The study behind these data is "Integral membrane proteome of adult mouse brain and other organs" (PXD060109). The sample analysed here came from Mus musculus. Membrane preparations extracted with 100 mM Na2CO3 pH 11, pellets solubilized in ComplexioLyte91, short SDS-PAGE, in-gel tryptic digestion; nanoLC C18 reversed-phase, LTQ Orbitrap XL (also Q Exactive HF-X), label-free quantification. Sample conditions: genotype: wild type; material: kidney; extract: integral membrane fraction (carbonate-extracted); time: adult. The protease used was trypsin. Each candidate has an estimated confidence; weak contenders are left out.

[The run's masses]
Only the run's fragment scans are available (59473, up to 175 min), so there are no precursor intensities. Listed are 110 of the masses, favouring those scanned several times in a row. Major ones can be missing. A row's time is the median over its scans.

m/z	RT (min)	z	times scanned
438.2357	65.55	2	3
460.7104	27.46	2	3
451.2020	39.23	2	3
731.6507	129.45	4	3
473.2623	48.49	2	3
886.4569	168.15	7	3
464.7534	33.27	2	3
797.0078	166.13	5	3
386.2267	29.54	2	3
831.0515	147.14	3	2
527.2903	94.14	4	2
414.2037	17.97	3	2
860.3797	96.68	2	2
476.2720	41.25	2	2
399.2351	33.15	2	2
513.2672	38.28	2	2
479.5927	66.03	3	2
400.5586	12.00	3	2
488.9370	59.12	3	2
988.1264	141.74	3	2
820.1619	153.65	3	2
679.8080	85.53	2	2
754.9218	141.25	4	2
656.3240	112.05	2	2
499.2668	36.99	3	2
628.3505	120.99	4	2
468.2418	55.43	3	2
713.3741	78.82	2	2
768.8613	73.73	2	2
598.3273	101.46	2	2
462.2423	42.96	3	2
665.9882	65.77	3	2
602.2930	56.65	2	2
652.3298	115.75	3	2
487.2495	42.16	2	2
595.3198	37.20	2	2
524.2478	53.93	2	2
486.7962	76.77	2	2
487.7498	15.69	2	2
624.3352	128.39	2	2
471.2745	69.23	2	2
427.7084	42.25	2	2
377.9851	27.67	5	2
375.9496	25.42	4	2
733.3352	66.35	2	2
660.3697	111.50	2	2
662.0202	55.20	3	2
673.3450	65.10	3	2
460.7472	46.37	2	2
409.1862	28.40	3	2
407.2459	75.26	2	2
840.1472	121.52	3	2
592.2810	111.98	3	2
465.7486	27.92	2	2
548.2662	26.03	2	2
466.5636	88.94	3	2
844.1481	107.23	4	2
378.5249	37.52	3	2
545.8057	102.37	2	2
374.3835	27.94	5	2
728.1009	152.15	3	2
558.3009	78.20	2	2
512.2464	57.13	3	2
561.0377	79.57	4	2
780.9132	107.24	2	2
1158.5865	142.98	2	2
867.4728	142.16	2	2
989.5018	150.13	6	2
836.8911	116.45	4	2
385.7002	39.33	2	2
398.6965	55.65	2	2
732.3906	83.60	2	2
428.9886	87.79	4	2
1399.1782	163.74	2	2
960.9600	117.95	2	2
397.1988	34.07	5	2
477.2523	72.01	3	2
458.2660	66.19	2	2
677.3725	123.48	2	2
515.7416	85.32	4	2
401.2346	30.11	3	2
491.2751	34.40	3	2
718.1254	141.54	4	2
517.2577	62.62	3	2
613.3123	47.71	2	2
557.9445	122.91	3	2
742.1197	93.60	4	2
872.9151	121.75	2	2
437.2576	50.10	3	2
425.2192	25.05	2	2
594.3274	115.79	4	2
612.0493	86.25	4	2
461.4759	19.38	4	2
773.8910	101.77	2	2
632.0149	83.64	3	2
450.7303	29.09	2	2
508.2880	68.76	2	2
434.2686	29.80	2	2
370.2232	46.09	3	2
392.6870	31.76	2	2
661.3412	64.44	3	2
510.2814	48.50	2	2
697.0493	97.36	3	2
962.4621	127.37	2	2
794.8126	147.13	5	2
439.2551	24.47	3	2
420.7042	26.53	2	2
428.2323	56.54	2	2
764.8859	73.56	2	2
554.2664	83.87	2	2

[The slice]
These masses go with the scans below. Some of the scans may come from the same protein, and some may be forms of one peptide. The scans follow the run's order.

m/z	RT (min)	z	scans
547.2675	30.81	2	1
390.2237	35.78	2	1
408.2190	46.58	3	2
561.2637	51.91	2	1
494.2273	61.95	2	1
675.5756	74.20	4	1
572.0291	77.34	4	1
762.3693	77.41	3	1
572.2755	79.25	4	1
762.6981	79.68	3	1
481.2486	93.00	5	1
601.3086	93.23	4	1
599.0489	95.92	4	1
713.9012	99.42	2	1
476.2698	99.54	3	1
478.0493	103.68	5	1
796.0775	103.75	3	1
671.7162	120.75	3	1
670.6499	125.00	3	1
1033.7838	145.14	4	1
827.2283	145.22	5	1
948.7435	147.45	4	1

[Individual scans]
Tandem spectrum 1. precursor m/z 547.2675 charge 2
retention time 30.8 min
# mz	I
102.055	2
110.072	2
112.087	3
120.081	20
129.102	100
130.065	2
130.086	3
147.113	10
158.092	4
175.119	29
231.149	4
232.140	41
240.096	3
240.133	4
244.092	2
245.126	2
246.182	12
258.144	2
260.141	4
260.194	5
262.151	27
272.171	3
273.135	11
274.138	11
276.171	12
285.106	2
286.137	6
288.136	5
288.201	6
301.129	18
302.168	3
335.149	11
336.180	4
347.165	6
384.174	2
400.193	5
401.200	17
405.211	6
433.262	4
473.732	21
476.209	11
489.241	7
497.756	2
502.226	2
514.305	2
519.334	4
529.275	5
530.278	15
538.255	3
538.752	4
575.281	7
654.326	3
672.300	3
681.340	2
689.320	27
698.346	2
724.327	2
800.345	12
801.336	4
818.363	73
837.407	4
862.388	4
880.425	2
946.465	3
Labelled peaks:
mz,ion
175.119,y1 +R
232.140,y2 +G
347.165,y3 +D
476.209,y4 +E
575.281,y5 +V
689.320,y6 +N
818.363,y7 +E
946.465,y8 +K
473.732,y8++
276.171,b2 +FK
405.211,b3 +E
862.388,b7
158.092,y1-NH3
672.300,y6-NH3
800.345,y7-H2O
801.336,y7-NH3
502.226,b4-NH3
538.255,precursor-H2O++
538.752,precursor-NH3++
240.133,internal KE-H2O
244.092,internal EN
258.144,internal KE
102.055,E immonium
112.087,R-NH3 immonium
120.081,F immonium
Possible identities:
* FKENVEDGR	99%
From: Dimethylaniline monooxygenase [N-oxide-forming] 2 (Fmo2, Q8K2I3)

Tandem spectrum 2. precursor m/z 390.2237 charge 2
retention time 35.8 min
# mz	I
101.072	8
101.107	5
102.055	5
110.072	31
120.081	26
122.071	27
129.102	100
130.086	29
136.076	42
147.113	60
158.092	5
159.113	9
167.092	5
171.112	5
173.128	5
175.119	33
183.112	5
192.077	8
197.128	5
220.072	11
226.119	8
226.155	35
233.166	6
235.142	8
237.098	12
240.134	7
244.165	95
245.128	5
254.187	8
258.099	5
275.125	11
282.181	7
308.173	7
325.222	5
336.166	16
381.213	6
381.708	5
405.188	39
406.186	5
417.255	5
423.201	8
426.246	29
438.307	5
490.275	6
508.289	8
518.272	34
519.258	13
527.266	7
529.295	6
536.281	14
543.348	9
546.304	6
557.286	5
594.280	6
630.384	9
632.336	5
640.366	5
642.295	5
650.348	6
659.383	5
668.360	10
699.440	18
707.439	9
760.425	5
Labelled peaks: no assignments
Possible identities: none found

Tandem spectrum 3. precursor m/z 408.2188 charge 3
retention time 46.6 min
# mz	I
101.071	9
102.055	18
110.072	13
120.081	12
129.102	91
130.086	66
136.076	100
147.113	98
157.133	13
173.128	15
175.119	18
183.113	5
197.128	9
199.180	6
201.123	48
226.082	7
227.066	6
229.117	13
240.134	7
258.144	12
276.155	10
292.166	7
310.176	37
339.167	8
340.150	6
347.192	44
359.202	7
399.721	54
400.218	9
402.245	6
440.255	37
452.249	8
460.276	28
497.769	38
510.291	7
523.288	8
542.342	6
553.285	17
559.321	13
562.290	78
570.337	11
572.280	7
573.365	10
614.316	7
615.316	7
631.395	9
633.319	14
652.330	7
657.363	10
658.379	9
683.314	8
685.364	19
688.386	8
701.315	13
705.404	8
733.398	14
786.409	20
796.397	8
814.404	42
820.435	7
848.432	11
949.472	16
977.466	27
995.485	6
Labelled peaks:
mz,ion
147.113,y1 +K
310.176,y2 +Y
510.291,y4 +SL
440.255,y7++ +NRV
497.769,y8++ +D
562.290,y9++ +E
229.117,b2 +VE
129.102,y1-H2O
130.086,y1-NH3
292.166,y2-H2O
553.285,y9-H2O++
201.123,a2
102.055,E immonium
136.076,Y immonium
Possible identities:
* VEDNRVSLYK	99%
From: Dimethylaniline monooxygenase [N-oxide-forming] 2 (Fmo2, Q8K2I3)

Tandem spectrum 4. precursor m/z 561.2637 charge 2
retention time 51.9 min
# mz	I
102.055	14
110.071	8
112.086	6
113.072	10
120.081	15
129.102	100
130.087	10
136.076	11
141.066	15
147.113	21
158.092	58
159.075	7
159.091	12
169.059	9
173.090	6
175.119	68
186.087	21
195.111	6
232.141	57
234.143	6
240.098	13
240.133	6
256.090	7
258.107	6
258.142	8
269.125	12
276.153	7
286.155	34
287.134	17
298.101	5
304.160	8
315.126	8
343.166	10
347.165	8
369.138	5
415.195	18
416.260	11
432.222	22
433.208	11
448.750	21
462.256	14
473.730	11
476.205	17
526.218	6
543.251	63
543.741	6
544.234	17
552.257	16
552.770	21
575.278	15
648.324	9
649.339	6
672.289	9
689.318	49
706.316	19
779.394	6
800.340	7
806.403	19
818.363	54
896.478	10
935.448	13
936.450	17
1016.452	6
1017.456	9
Relative to scan 1, the neutral mass is about 27.99 Da heavier. The peaks in common include that scan's y1, y2, y3, y4, y5, y6, y7 and y8++. Moved by the same mass: scan 1's b2 to 304.160, b3 to 433.208.
Labelled peaks:
mz,ion
175.119,y1 +R
232.141,y2 +G
347.165,y3 +D
476.205,y4 +E
575.278,y5 +V
689.318,y6 +N
818.363,y7 +E
473.730,y8++ +K
304.160,b2 +[Formyl]-FK
433.208,b3 +E
158.092,y1-NH3
672.289,y6-NH3
800.340,y7-H2O
286.155,b2-H2O
287.134,b2-NH3
415.195,b3-H2O
552.257,precursor-H2O++
240.133,internal KE-H2O
258.142,internal KE
102.055,E immonium
112.086,R-NH3 immonium
120.081,F immonium
Possible identities:
* [Formyl]-FKENVEDGR	85%
From: Dimethylaniline monooxygenase [N-oxide-forming] 2 (Fmo2, Q8K2I3)

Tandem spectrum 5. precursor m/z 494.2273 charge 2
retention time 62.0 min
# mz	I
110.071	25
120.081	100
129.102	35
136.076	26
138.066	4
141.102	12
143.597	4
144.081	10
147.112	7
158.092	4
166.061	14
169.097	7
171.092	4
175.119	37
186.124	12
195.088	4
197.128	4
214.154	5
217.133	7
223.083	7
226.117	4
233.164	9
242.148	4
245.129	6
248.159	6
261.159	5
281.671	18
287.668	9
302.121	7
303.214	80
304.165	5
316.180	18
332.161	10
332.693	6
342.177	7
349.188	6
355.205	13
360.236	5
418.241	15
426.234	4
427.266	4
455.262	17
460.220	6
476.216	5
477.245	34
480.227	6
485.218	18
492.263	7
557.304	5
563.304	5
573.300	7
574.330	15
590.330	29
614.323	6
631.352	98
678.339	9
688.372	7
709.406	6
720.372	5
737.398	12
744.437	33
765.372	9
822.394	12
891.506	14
Labelled peaks:
mz,ion
175.119,y1 +R
492.263,y4 +VMS
678.339,y5 +W
765.372,y6 +S
822.394,y7 +G
166.061,b1 +[Formyl]-H
223.083,b2 +G
158.092,y1-NH3
138.066,a1
195.088,a2
485.218,precursor-H2O++
110.071,H immonium
Possible identities:
* [Formyl]-HGSWVMSR	70%
From: Dimethylaniline monooxygenase [N-oxide-forming] 2 (Fmo2, Q8K2I3), if the peptide is right

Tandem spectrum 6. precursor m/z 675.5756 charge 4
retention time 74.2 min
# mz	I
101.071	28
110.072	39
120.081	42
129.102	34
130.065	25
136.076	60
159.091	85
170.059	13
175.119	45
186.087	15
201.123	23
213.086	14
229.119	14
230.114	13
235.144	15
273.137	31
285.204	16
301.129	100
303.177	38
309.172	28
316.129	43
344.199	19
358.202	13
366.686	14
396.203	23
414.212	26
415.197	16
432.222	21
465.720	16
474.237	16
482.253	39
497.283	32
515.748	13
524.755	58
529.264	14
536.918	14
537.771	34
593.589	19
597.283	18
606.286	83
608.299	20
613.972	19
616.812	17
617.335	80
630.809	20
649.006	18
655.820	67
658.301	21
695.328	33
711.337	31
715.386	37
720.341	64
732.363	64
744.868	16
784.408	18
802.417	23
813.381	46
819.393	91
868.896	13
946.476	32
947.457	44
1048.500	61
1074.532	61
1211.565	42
Labelled peaks:
mz,ion
175.119,y1 +R
303.177,y2 +Q
432.222,y3 +E
617.335,y5 +GK
309.172,y5++
732.363,y6 +N[Deamidated]
366.686,y6++
819.393,y7 +S
947.457,y8 +Q
1048.500,y9 +T
524.755,y9++
1211.565,y10 +Y
606.286,y10++
655.820,y11++ +V
720.341,y12++ +E
813.381,y13++ +W
285.204,b2 +KR
497.283,b4 +PD
715.386,b6 +FA
358.202,b6++
802.417,b7 +S
946.476,b9 +SG
1074.532,b10 +Q
537.771,b10++
630.809,b11++ +W
695.328,b12++ +E
744.868,b13++ +V
414.212,y3-H2O
415.197,y3-NH3
465.720,y8-NH3++
515.748,y9-H2O++
597.283,y10-H2O++
711.337,y12-H2O++
868.896,y14-NH3++
784.408,b7-H2O
186.087,internal GQ
201.123,internal EV-CO
213.086,internal PD
229.119,internal EV
230.114,internal TQ
316.129,internal WE
101.071,Q immonium
120.081,F immonium
136.076,Y immonium
159.091,W immonium
Possible identities:
* KRPDFASSGQWEVYTQSN[Deamidated]GKEQR	99%
From: Dimethylaniline monooxygenase [N-oxide-forming] 2 (Fmo2, Q8K2I3)

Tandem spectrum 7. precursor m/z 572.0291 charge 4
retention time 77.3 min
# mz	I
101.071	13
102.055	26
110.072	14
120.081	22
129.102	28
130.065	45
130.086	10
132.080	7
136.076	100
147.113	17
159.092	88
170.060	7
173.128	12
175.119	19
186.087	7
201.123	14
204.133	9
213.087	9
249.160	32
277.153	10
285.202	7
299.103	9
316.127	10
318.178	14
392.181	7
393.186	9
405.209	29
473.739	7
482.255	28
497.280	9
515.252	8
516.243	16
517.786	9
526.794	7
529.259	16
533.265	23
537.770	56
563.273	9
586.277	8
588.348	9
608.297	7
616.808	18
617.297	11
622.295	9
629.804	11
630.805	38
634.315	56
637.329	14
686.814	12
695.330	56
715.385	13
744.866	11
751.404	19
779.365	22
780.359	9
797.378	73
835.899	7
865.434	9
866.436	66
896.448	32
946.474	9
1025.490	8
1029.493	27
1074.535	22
Against scan 6, the neutral mass is about 414.19 Da lighter. Recurring here: scan 6's b4, b6, b9, b10, b10++, b11++, b12++ and b13++. Shifted by that mass: scan 6's y6 to 318.178 (y3 here), y7 to 405.209 (y4 here), y8 to 533.265 (y5 here), y9 to 634.315 (y6 here), y10 to 797.378 (y7 here).
Labelled peaks:
mz,ion
147.113,y1 +K
204.133,y2 +G
318.178,y3 +N
405.209,y4 +S
533.265,y5 +Q
634.315,y6 +T
797.378,y7 +Y
896.448,y8 +V
1025.490,y9 +E
285.202,b2 +KR
497.280,b4 +PD
715.385,b6 +FA
946.474,b9 +SSG
473.739,b9++
1074.535,b10 +Q
537.770,b10++
630.805,b11++ +W
695.330,b12++ +E
744.866,b13++ +V
129.102,y1-H2O
130.086,y1-NH3
515.252,y5-H2O
516.243,y5-NH3
617.297,y6-NH3
779.365,y7-H2O
780.359,y7-NH3
529.259,b10-NH3++
622.295,b11-NH3++
686.814,b12-NH3++
186.087,internal GQ
213.087,internal PD
316.127,internal WE
392.181,internal EVY
101.071,Q immonium
102.055,E immonium
120.081,F immonium
136.076,Y immonium
159.092,W immonium
Possible identities:
* KRPDFASSGQWEVYTQSNGK	99%
From: Dimethylaniline monooxygenase [N-oxide-forming] 2 (Fmo2, Q8K2I3)

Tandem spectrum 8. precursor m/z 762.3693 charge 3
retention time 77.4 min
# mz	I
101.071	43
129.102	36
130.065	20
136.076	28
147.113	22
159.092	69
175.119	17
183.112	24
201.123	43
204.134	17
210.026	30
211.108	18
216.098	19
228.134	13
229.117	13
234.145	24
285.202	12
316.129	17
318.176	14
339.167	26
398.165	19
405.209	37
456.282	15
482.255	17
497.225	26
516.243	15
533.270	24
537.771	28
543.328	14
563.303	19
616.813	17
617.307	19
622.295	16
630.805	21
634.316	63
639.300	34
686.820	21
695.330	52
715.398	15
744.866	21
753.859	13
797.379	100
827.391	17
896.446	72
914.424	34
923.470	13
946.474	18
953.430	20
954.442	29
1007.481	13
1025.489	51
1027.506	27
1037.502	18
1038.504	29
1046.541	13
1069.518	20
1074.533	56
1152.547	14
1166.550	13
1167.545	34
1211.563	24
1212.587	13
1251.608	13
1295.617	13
Same neutral mass as scan 7, in a different charge state and at about the same time. Shared peaks include that scan's y2, y3, y4, y5, y6, y7, y8 and y9.
Labelled peaks:
mz,ion
147.113,y1 +K
204.134,y2 +G
318.176,y3 +N
405.209,y4 +S
533.270,y5 +Q
634.316,y6 +T
797.379,y7 +Y
896.446,y8 +V
1025.489,y9 +E
1211.563,y10 +W
285.202,b2 +KR
946.474,b9
1074.533,b10 +Q
537.771,b10++
630.805,b11++ +W
695.330,b12++ +E
744.866,b13++ +V
129.102,y1-H2O
516.243,y5-NH3
1007.481,y9-H2O
622.295,b11-NH3++
686.820,b12-NH3++
1046.541,a10
201.123,internal EV-CO
211.108,internal EV-H2O
216.098,internal QS
229.117,internal EV
316.129,internal WE
101.071,Q immonium
136.076,Y immonium
159.092,W immonium
Possible identities:
* KRPDFASSGQWEVYTQSNGK	99%
From: Dimethylaniline monooxygenase [N-oxide-forming] 2 (Fmo2, Q8K2I3)

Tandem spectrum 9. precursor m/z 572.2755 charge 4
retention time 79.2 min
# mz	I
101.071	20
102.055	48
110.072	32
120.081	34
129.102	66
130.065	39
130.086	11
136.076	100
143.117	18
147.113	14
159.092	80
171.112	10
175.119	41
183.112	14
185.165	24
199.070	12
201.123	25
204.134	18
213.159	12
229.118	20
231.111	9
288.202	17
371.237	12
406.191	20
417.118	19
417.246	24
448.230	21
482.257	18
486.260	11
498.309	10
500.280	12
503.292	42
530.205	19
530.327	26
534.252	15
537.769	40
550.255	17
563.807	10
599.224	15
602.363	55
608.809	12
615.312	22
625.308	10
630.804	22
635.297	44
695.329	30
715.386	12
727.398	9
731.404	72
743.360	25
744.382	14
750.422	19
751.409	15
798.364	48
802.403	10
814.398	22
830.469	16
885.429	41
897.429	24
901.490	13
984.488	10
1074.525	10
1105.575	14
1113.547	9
Compared with scan 7, this peptide measures about 0.99 Da heavier. Shared peaks include that scan's b6, b10, b10++, b11++, b12++, y1 and y2. Moved by the same mass: that scan's y4 to 406.191, y5 to 534.252, y6 to 635.297, y7 to 798.364, y8 to 897.429.
Labelled peaks:
mz,ion
147.113,y1 +K
204.134,y2 +G
406.191,y4 +SN[Deamidated]
534.252,y5 +Q
635.297,y6 +T
798.364,y7 +Y
897.429,y8 +V
715.386,b6
1074.525,b10
537.769,b10++
630.804,b11++ +W
695.329,b12++ +E
129.102,y1-H2O
130.086,y1-NH3
101.071,Q immonium
102.055,E immonium
120.081,F immonium
136.076,Y immonium
159.092,W immonium
Possible identities:
* KRPDFASSGQWEVYTQSN[Deamidated]GK	95%
From: Dimethylaniline monooxygenase [N-oxide-forming] 2 (Fmo2, Q8K2I3)

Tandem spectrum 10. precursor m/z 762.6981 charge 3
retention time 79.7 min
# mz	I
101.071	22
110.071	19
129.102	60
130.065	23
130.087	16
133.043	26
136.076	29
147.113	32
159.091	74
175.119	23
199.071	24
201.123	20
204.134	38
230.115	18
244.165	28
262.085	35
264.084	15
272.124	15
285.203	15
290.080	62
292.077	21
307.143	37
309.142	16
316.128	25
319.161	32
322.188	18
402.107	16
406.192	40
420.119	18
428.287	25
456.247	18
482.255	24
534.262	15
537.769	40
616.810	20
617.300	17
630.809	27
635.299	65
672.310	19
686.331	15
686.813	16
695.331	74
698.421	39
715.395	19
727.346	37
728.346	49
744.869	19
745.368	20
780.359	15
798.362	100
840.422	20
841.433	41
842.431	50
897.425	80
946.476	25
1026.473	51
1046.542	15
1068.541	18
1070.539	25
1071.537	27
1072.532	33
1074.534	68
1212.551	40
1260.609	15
The same neutral mass as scan 9, in a different charge state and at about the same time. Shared peaks include scan 9's b11++, b12++, y1, y2, y4, y6, y7 and y8.
Labelled peaks:
mz,ion
147.113,y1 +K
204.134,y2 +G
319.161,y3 +N[Deamidated]
406.192,y4 +S
635.299,y6 +TQ
798.362,y7 +Y
897.425,y8 +V
1026.473,y9 +E
1212.551,y10 +W
285.203,b2 +KR
715.395,b6
946.476,b9 +SSG
1074.534,b10 +Q
537.769,b10++
1260.609,b11 +W
630.809,b11++
695.331,b12++ +E
744.869,b13++ +V
129.102,y1-H2O
130.087,y1-NH3
686.331,b12-H2O++
686.813,b12-NH3++
1046.542,a10
230.115,internal TQ
316.128,internal WE
101.071,Q immonium
136.076,Y immonium
159.091,W immonium
745.368,b13++ isotope
Possible identities:
* KRPDFASSGQWEVYTQSN[Deamidated]GK	99%
From: Dimethylaniline monooxygenase [N-oxide-forming] 2 (Fmo2, Q8K2I3)

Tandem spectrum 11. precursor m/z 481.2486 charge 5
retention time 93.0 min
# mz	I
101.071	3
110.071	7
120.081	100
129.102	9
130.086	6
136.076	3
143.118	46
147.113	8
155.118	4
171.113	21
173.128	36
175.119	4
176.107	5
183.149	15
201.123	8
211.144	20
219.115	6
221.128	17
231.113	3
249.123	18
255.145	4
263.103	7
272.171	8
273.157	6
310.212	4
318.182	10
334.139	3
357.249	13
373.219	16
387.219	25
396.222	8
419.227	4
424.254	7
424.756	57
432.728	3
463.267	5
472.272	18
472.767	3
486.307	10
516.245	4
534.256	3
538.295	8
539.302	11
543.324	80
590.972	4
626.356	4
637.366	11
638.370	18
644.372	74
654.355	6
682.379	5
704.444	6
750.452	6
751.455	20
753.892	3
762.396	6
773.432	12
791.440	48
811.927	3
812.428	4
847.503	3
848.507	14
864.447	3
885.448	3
Labelled peaks:
mz,ion
147.113,y1 +K
357.249,y3 +PL
704.444,y6 +PHL
682.379,y12++
762.396,y13++ +C[Carbamidomethyl]
811.927,y14++ +V
885.448,y15++ +M[Oxidation]
201.123,b2 +TV
534.256,b5 +FDA
129.102,y1-H2O
130.086,y1-NH3
516.245,b5-H2O
173.128,a2
334.139,internal FDA
101.071,Q immonium
110.071,H immonium
120.081,F immonium
812.428,y14++ isotope
Possible identities:
* TVFDAVM[Oxidation]VC[Carbamidomethyl]SGHHIQPHLPLK	90%
From: Dimethylaniline monooxygenase [N-oxide-forming] 2 (Fmo2, Q8K2I3)
Likely co-fragmented peptide: GLFTGLTPR, 2+, precursor 481.28. Ions: b2 171.113, y1 175.119, y2 272.171, b3 318.182, y3 373.219, b4 419.227, y5 543.324, y6 644.372, y7 791.440

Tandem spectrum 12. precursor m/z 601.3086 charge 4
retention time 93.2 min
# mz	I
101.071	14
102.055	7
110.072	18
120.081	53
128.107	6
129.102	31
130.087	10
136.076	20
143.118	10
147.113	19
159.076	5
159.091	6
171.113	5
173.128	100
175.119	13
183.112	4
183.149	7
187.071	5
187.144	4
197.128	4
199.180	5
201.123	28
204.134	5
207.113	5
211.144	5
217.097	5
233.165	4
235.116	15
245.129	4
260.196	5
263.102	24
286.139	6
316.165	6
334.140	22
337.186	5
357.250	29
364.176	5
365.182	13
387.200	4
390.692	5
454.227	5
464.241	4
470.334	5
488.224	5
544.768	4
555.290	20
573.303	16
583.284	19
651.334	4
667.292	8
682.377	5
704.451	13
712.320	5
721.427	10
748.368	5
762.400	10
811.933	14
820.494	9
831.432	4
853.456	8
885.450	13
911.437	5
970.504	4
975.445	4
Same neutral mass as scan 11, in a different charge state and at about the same time. Shared peaks include scan 11's b2, y1, y3, y6, y12++, y13++, y14++ and y15++.
Labelled peaks:
mz,ion
147.113,y1 +K
260.196,y2 +L
357.250,y3 +P
470.334,y4 +L
704.451,y6 +PH
682.377,y12++
762.400,y13++ +C[Carbamidomethyl]
811.933,y14++ +V
885.450,y15++ +M[Oxidation]
970.504,y17++ +AV
201.123,b2 +TV
129.102,y1-H2O
130.087,y1-NH3
853.456,y15-CH4SO++
183.112,b2-H2O
173.128,a2
143.118,internal AV-CO
159.076,internal DA-CO
171.113,internal AV
183.149,internal LP-CO
187.071,internal DA
211.144,internal LP
263.102,internal FD
286.139,internal DAV
334.140,internal FDA
101.071,Q immonium
110.072,H immonium
120.081,F immonium
Possible identities:
* TVFDAVM[Oxidation]VC[Carbamidomethyl]SGHHIQPHLPLK	99%
From: Dimethylaniline monooxygenase [N-oxide-forming] 2 (Fmo2, Q8K2I3)

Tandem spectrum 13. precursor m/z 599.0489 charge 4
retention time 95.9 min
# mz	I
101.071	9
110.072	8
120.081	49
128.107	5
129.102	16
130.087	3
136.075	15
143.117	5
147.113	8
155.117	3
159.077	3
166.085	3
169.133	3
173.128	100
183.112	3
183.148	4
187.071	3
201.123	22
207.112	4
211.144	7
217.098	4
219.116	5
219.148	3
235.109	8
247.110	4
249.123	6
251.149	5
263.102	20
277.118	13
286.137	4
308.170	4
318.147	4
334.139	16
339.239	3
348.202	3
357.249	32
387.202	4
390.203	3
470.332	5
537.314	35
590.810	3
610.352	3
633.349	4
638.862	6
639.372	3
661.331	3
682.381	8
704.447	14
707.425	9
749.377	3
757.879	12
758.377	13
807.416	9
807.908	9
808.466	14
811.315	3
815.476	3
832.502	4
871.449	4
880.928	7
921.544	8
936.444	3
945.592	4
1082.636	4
Relative to scan 12, the neutral mass is about 9.04 Da lighter. The peaks in common include that scan's b2, y1, y3, y4, y6 and y12++. Moved by the same mass, divided by the ion's charge: that scan's y13++ to 757.879, y14++ to 807.416, y15++ to 880.928.
Labelled peaks:
mz,ion
147.113,y1 +K
357.249,y3 +PL
470.332,y4 +L
704.447,y6 +PH
832.502,y7 +Q
945.592,y8 +I
1082.636,y9 +H
610.352,y10++ +H
638.862,y11++ +G
682.381,y12++ +S
757.879,y13++ +C[Trioxidation]
807.416,y14++ +V
880.928,y15++ +M[Oxidation]
201.123,b2 +TV
129.102,y1-H2O
130.087,y1-NH3
339.239,y3-H2O
815.476,y7-NH3
183.112,b2-H2O
173.128,a2
159.077,internal DA-CO
183.148,internal LP-CO
187.071,internal DA
211.144,internal LP
219.116,internal VM[Oxidation]-CO
235.109,internal FD-CO
247.110,internal VM[Oxidation]
251.149,internal HI
263.102,internal FD
286.137,internal DAV
318.147,internal AVM[Oxidation]
334.139,internal FDA
348.202,internal PHL
101.071,Q immonium
110.072,H immonium
120.081,F immonium
758.377,y13++ isotope
Possible identities:
* TVFDAVM[Oxidation]VC[Trioxidation]SGHHIQPHLPLK	90%
From: Dimethylaniline monooxygenase [N-oxide-forming] 2 (Fmo2, Q8K2I3)

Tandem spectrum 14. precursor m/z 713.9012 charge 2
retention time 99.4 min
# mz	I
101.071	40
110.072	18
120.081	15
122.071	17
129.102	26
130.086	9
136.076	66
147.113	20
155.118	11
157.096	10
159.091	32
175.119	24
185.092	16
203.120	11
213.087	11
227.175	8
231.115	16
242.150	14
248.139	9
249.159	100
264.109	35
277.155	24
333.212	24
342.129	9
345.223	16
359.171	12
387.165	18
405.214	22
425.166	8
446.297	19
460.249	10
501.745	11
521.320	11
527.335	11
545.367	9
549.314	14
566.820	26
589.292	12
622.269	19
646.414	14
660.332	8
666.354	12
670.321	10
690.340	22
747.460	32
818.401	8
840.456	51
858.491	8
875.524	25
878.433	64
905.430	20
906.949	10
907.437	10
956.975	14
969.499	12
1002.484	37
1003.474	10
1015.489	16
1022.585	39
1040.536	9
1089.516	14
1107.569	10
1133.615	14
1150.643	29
Labelled peaks:
mz,ion
147.113,y1 +K
333.212,y3 +SV
446.297,y4 +I
545.367,y5 +V
646.414,y6 +T
747.460,y7 +T
875.524,y8 +Q
1022.585,y9 +F
1150.643,y10 +Q
277.155,b2 +YI
405.214,b3 +Q
129.102,y1-H2O
130.086,y1-NH3
858.491,y8-NH3
1133.615,y10-NH3
566.820,y10-H2O++
249.159,a2
101.071,Q immonium
120.081,F immonium
136.076,Y immonium
Possible identities:
* YIQFQTTVISVK	99%
From: Dimethylaniline monooxygenase [N-oxide-forming] 2 (Fmo2, Q8K2I3)

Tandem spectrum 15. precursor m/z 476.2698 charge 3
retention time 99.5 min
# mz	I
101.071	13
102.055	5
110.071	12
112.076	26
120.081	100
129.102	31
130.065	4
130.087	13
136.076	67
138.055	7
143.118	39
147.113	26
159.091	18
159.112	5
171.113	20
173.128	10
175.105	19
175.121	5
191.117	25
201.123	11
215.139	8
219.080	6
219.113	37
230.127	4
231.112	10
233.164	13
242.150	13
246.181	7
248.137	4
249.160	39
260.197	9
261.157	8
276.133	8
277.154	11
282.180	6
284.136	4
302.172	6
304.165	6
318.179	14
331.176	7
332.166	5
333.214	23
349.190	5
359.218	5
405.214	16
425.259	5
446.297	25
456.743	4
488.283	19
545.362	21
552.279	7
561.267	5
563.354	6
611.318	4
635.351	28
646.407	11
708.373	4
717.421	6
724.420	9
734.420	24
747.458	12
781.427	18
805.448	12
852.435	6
The same neutral mass as scan 14, at another charge and at about the same time. Shared peaks include scan 14's b2, b3, y1, y3, y4, y5, y6 and y7.
Labelled peaks:
mz,ion
147.113,y1 +K
246.181,y2 +V
333.214,y3 +S
446.297,y4 +I
545.362,y5 +V
646.407,y6 +T
747.458,y7 +T
277.154,b2 +YI
405.214,b3 +Q
552.279,b4 +F
129.102,y1-H2O
130.087,y1-NH3
215.139,y4-NH3++
249.160,a2
173.128,internal TV-CO
201.123,internal TV
242.150,internal IQ
248.137,internal QF-CO
276.133,internal QF
302.172,internal TTV
101.071,Q immonium
120.081,F immonium
136.076,Y immonium
Possible identities:
* YIQFQTTVISVK	99%
From: Dimethylaniline monooxygenase [N-oxide-forming] 2 (Fmo2, Q8K2I3)
Likely co-fragmented peptide: FAVFGLGNK, 2+, precursor 476.77. Ions: b2 219.113, y2 261.157, b3 318.179, y5 488.283, b6 635.351, y7 734.420

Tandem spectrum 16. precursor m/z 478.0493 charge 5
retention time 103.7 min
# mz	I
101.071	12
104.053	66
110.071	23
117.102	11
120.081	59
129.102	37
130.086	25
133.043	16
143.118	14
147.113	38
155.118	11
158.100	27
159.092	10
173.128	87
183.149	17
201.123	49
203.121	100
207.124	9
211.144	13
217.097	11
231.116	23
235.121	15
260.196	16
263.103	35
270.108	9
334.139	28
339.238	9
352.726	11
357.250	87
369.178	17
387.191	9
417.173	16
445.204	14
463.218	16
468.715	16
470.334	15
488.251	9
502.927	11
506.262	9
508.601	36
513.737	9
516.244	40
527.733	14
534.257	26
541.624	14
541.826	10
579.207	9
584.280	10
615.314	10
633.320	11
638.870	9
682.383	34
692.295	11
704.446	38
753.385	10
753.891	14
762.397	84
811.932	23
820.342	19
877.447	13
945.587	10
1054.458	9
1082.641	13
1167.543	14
Against scan 12, the neutral mass is about 16.00 Da lighter. Shared peaks include scan 12's y1, y2, y3, y4, y6, y12++, y13++ and y14++. Moved by the same mass, divided by the ion's charge: scan 12's y15++ to 877.447.
Labelled peaks:
mz,ion
147.113,y1 +K
260.196,y2 +L
357.250,y3 +P
470.334,y4 +L
704.446,y6 +PH
352.726,y6++
945.587,y8 +IQ
1082.641,y9 +H
541.826,y9++
638.870,y11++ +GH
682.383,y12++ +S
762.397,y13++ +C[Carbamidomethyl]
508.601,y13+++
811.932,y14++ +V
541.624,y14+++
877.447,y15++ +M
201.123,b2 +TV
463.218,b4 +FD
534.257,b5 +A
633.320,b6 +V
129.102,y1-H2O
130.086,y1-NH3
339.238,y3-H2O
753.891,y13-NH3++
445.204,b4-H2O
516.244,b5-H2O
615.314,b6-H2O
173.128,a2
506.262,a5
183.149,internal LP-CO
203.121,internal VM-CO
207.124,internal PH-CO
211.144,internal LP
231.116,internal VM
235.121,internal PH
263.103,internal FD
334.139,internal FDA
101.071,Q immonium
104.053,M immonium
110.071,H immonium
120.081,F immonium
133.043,C(cam) immonium
Possible identities:
* TVFDAVMVC[Carbamidomethyl]SGHHIQPHLPLK	99%
From: Dimethylaniline monooxygenase [N-oxide-forming] 2 (Fmo2, Q8K2I3)

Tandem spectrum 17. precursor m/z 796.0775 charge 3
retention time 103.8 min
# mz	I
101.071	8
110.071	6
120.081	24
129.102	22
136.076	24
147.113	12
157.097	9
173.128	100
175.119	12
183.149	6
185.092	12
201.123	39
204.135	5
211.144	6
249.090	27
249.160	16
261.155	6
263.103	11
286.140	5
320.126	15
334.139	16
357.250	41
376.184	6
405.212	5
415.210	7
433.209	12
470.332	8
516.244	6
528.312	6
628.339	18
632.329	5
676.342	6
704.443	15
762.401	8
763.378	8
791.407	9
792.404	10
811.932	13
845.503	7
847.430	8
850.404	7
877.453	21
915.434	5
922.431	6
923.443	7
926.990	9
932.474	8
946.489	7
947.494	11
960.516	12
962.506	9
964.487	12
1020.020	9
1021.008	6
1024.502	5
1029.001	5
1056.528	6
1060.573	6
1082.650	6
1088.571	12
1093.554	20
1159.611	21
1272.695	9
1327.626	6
Same neutral mass as scan 16, at another charge and at about the same time. Recurring here: that scan's y1, y3, y4, y6, y9, y13++, y14++ and y15++.
Labelled peaks:
mz,ion
147.113,y1 +K
357.250,y3 +PL
470.332,y4 +L
704.443,y6 +PH
1082.650,y9 +HIQ
762.401,y13++
811.932,y14++ +V
877.453,y15++ +M
926.990,y16++ +V
962.506,y17++ +A
1020.020,y18++ +D
1093.554,y19++ +F
201.123,b2 +TV
129.102,y1-H2O
516.244,b5-H2O
173.128,a2
183.149,internal LP-CO
211.144,internal LP
263.103,internal FD
286.140,internal DAV
334.139,internal FDA
433.209,internal VFDA
101.071,Q immonium
110.071,H immonium
120.081,F immonium
Possible identities:
* TVFDAVMVC[Carbamidomethyl]SGHHIQPHLPLK	99%
From: Dimethylaniline monooxygenase [N-oxide-forming] 2 (Fmo2, Q8K2I3)

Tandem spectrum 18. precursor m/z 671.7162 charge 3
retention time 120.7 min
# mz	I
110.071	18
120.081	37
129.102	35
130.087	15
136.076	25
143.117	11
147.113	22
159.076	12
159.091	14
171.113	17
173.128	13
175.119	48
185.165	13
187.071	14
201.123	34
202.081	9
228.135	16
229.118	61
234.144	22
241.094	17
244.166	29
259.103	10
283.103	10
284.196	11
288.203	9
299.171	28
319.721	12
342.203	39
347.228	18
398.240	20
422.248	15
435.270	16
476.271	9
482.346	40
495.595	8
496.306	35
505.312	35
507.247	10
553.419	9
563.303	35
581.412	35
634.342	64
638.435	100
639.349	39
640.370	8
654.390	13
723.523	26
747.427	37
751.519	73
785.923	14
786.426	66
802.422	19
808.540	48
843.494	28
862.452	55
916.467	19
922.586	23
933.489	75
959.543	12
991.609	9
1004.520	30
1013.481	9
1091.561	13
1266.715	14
Labelled peaks:
mz,ion
147.113,y1 +K
234.144,y2 +S
347.228,y3 +L
476.271,y4 +E
563.303,y5 +S
634.342,y6 +A
747.427,y7 +I
862.452,y8 +D
933.489,y9 +A
1004.520,y10 +A
1091.561,y11 +S
482.346,b4
581.412,b5 +V
638.435,b6 +G
319.721,b6++
751.519,b7 +I
808.540,b8 +G
922.586,b9 +N
505.312,b10++ +S
1266.715,b13 +AAD
129.102,y1-H2O
130.087,y1-NH3
916.467,y9-NH3
991.609,b10-H2O
496.306,b10-H2O++
553.419,a5
723.523,a7
143.117,internal GI-CO
159.076,internal SA
171.113,internal GI
173.128,internal LS-CO
187.071,internal AD
201.123,internal LS
202.081,internal NS
228.135,internal GIG
229.118,internal DI
241.094,internal GNS-H2O
259.103,internal GNS
Possible identities:
* RILVVGIGNSAADIASELSK	99%
From: Dimethylaniline monooxygenase [N-oxide-forming] 2 (Fmo2, Q8K2I3)

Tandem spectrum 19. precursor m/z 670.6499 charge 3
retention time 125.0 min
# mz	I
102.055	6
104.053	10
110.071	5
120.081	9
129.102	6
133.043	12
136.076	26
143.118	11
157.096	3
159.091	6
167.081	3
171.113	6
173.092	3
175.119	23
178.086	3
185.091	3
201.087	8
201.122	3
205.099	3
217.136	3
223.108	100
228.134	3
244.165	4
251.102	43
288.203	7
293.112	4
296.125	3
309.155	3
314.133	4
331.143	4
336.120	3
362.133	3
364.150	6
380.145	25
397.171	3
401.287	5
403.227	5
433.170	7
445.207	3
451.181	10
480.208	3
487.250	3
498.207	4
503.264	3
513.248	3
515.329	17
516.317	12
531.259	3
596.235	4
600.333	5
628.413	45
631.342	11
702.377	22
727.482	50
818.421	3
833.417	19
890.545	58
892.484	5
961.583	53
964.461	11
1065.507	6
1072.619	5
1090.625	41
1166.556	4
Labelled peaks:
mz,ion
175.119,y1 +R
403.227,y3 +VE
516.317,y4 +I
631.342,y5 +D
702.377,y6 +A
833.417,y7 +M
964.461,y8 +M
1065.507,y9 +T
1166.556,y10 +T
171.113,b2 +GL
331.143,b3 +C[Carbamidomethyl]
531.259,b5 +SL
513.248,b5-H2O
143.118,a2
503.264,a5
102.055,E immonium
104.053,M immonium
133.043,C(cam) immonium
Possible identities:
* GLC[Carbamidomethyl]SLPSETTMMADIVER	99%
From: Dimethylaniline monooxygenase [N-oxide-forming] 2 (Fmo2, Q8K2I3)
Likely co-fragmented peptide: SYEAYVLNIIR, 2+, precursor 670.86. Ions: b2 251.102, y2 288.203, b3 380.145, y3 401.287, b4 451.181, y4 515.329, y5 628.413, y6 727.482, y7 890.545, y8 961.583, y9 1090.625

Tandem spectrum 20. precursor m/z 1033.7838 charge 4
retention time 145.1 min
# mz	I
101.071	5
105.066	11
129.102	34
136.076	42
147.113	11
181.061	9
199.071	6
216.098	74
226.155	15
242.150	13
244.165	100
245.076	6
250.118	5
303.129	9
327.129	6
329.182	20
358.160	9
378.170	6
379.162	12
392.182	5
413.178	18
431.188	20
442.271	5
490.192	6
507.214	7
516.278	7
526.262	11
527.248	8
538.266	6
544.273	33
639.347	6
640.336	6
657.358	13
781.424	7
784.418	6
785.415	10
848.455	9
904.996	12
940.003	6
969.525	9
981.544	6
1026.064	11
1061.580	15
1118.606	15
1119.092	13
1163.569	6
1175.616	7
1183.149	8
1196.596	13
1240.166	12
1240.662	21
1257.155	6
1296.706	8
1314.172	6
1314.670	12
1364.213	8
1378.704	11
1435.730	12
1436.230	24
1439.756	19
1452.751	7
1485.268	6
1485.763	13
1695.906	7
Labelled peaks:
mz,ion
147.113,y1 +K
244.165,y2 +P
781.424,y6
981.544,y8 +SL
1439.756,y12
1695.906,y15 +GAK
848.455,y15++
904.996,y16++ +I
969.525,y17++ +E
1026.064,y18++ +L
1061.580,y19++ +A
1240.166,y22++ +DEL
1296.706,y23++ +L
1435.730,y25++ +DY
1485.268,y26++ +V
216.098,b2 +SQ
303.129,b3 +S
431.188,b4 +Q
544.273,b5 +I
657.358,b6 +L
785.415,b7 +Q
1163.569,b10 +TNY
129.102,y1-H2O
226.155,y2-H2O
199.071,b2-NH3
413.178,b4-H2O
526.262,b5-H2O
527.248,b5-NH3
639.347,b6-H2O
640.336,b6-NH3
516.278,a5
242.150,internal QI
245.076,internal DE
329.182,internal SQI
358.160,internal LDE
379.162,internal TNY
392.182,internal DYL
538.266,internal FFKD
101.071,Q immonium
136.076,Y immonium
1240.662,y22++ isotope
1436.230,y25++ isotope
1485.763,y26++ isotope
Possible identities:
* SQSQILQTNYVDYLDELALEIGAKPDFVSLFFKDPK	99%
From: Dimethylaniline monooxygenase [N-oxide-forming] 2 (Fmo2, Q8K2I3)

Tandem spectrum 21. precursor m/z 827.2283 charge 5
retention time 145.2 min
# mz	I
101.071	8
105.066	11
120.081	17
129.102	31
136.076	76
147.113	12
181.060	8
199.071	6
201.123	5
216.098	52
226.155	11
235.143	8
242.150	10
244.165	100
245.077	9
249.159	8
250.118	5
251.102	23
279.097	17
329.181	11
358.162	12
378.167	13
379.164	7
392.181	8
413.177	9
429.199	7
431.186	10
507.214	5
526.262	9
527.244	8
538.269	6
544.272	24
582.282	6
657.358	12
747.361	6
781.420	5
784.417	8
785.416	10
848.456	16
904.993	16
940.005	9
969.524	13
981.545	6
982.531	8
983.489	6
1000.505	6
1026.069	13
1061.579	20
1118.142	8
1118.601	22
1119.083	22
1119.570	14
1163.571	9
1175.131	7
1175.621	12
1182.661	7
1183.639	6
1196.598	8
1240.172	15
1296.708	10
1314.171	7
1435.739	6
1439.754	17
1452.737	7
Same neutral mass as scan 20, at another charge and at about the same time. Shared peaks include scan 20's y15++, y16++, y17++, y18++, y19++, y22++, y23++ and y25++.
Labelled peaks:
mz,ion
147.113,y1 +K
244.165,y2 +P
781.420,y6
981.545,y8 +SL
1439.754,y12
784.417,y13++ +K
848.456,y15++ +GA
904.993,y16++ +I
969.524,y17++ +E
1026.069,y18++ +L
1061.579,y19++ +A
1118.142,y20++ +L
1182.661,y21++ +E
1240.172,y22++ +D
1296.708,y23++ +L
1435.739,y25++ +DY
216.098,b2 +SQ
431.186,b4 +SQ
544.272,b5 +I
657.358,b6 +L
785.416,b7 +Q
1000.505,b9 +TN
1163.571,b10 +Y
129.102,y1-H2O
226.155,y2-H2O
235.143,y4-H2O++
199.071,b2-NH3
413.177,b4-H2O
526.262,b5-H2O
527.244,b5-NH3
983.489,b9-NH3
201.123,internal SL
242.150,internal QI
245.077,internal DE
251.102,internal DY-CO
279.097,internal DY
329.181,internal SQI
358.162,internal LDE
378.167,internal YVD
379.164,internal TNY
392.181,internal DYL
429.199,internal DELA
538.269,internal FFKD
101.071,Q immonium
120.081,F immonium
136.076,Y immonium
Possible identities:
* SQSQILQTNYVDYLDELALEIGAKPDFVSLFFKDPK	99%
From: Dimethylaniline monooxygenase [N-oxide-forming] 2 (Fmo2, Q8K2I3)

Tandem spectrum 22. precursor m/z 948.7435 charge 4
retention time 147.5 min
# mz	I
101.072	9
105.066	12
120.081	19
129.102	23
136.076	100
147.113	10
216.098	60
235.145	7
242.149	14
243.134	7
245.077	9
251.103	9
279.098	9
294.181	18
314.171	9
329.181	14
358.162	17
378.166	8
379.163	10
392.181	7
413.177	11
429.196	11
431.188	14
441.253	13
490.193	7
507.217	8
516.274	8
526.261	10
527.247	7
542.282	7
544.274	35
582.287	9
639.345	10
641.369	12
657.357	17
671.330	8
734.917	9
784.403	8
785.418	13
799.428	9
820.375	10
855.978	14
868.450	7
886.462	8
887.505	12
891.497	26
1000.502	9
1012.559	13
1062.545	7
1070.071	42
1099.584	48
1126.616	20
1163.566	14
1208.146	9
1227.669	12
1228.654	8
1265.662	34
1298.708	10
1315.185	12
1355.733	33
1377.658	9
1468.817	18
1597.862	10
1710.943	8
Compared with scan 21, this peptide measures about 340.16 Da lighter. The peaks in common include that scan's b2, b4, b5, b6, b7, b9, b10 and y1. Shifted by that mass, divided by the ion's charge: that scan's y6 to 441.253 (y3 here), y12 to 1099.584 (y9 here), y16++ to 734.917 (y13++ here), y17++ to 799.428 (y14++ here), y18++ to 855.978 (y15++ here).
Labelled peaks:
mz,ion
147.113,y1 +K
294.181,y2 +F
441.253,y3 +F
641.369,y5 +SL
887.505,y7 +FV
1099.584,y9 +PD
1227.669,y10 +K
1298.708,y11 +A
1355.733,y12 +G
1468.817,y13 +I
734.917,y13++
1597.862,y14 +E
799.428,y14++
1710.943,y15 +L
855.978,y15++
891.497,y16++ +A
1012.559,y18++ +EL
1070.071,y19++ +D
1126.616,y20++ +L
1208.146,y21++ +Y
1265.662,y22++ +D
1315.185,y23++ +V
216.098,b2 +SQ
431.188,b4 +SQ
544.274,b5 +I
657.357,b6 +L
785.418,b7 +Q
886.462,b8 +T
1000.502,b9 +N
1163.566,b10 +Y
1377.658,b12 +VD
129.102,y1-H2O
413.177,b4-H2O
526.261,b5-H2O
527.247,b5-NH3
639.345,b6-H2O
868.450,b8-H2O
516.274,a5
242.149,internal QI
243.134,internal EL
245.077,internal DE
251.103,internal DY-CO
279.098,internal DY
314.171,internal ELA
329.181,internal SQI
358.162,internal LDE
378.166,internal YVD
379.163,internal TNY
392.181,internal DYL
429.196,internal DELA
507.217,internal QTNY
101.072,Q immonium
120.081,F immonium
136.076,Y immonium
Possible identities:
* SQSQILQTNYVDYLDELALEIGAKPDFVSLFFK	99%
From: Dimethylaniline monooxygenase [N-oxide-forming] 2 (Fmo2, Q8K2I3)

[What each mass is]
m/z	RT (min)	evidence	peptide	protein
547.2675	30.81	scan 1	FKENVEDGR	Fmo2
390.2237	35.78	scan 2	unassigned	-
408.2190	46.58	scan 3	VEDNRVSLYK	Fmo2
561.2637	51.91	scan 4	[Formyl]-FKENVEDGR	Fmo2
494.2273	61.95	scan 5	[Formyl]-HGSWVMSR (uncertain)	Fmo2, if the peptide is right
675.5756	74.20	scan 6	KRPDFASSGQWEVYTQSN[Deamidated]GKEQR	Fmo2
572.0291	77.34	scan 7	KRPDFASSGQWEVYTQSNGK	Fmo2
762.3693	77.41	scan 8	KRPDFASSGQWEVYTQSNGK	Fmo2
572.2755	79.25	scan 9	KRPDFASSGQWEVYTQSN[Deamidated]GK	Fmo2
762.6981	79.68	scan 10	KRPDFASSGQWEVYTQSN[Deamidated]GK	Fmo2
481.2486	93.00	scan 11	TVFDAVM[Oxidation]VC[Carbamidomethyl]SGHHIQPHLPLK	Fmo2
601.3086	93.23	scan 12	TVFDAVM[Oxidation]VC[Carbamidomethyl]SGHHIQPHLPLK	Fmo2
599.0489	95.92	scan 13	TVFDAVM[Oxidation]VC[Trioxidation]SGHHIQPHLPLK	Fmo2
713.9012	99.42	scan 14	YIQFQTTVISVK	Fmo2
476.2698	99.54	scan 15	YIQFQTTVISVK	Fmo2
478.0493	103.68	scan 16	TVFDAVMVC[Carbamidomethyl]SGHHIQPHLPLK	Fmo2
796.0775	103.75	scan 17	TVFDAVMVC[Carbamidomethyl]SGHHIQPHLPLK	Fmo2
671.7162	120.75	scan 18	RILVVGIGNSAADIASELSK	Fmo2
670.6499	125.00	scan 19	GLC[Carbamidomethyl]SLPSETTMMADIVER	Fmo2
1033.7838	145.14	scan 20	SQSQILQTNYVDYLDELALEIGAKPDFVSLFFKDPK	Fmo2
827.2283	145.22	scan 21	SQSQILQTNYVDYLDELALEIGAKPDFVSLFFKDPK	Fmo2
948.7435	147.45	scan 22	SQSQILQTNYVDYLDELALEIGAKPDFVSLFFK	Fmo2

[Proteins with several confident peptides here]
- Scans 1, 3, 4, 6, 7, 8, 9, 10, 11, 12, 13, 14, 15, 16, 17, 18, 19, 20, 21 and 22: 10 peptides of Dimethylaniline monooxygenase [N-oxide-forming] 2 (Fmo2, Q8K2I3). These scans cover residues 43-51, 103-158, 186-205, 345-354, 395-412 and 423-458 of its 535 residues. Scan 5 may belong here too.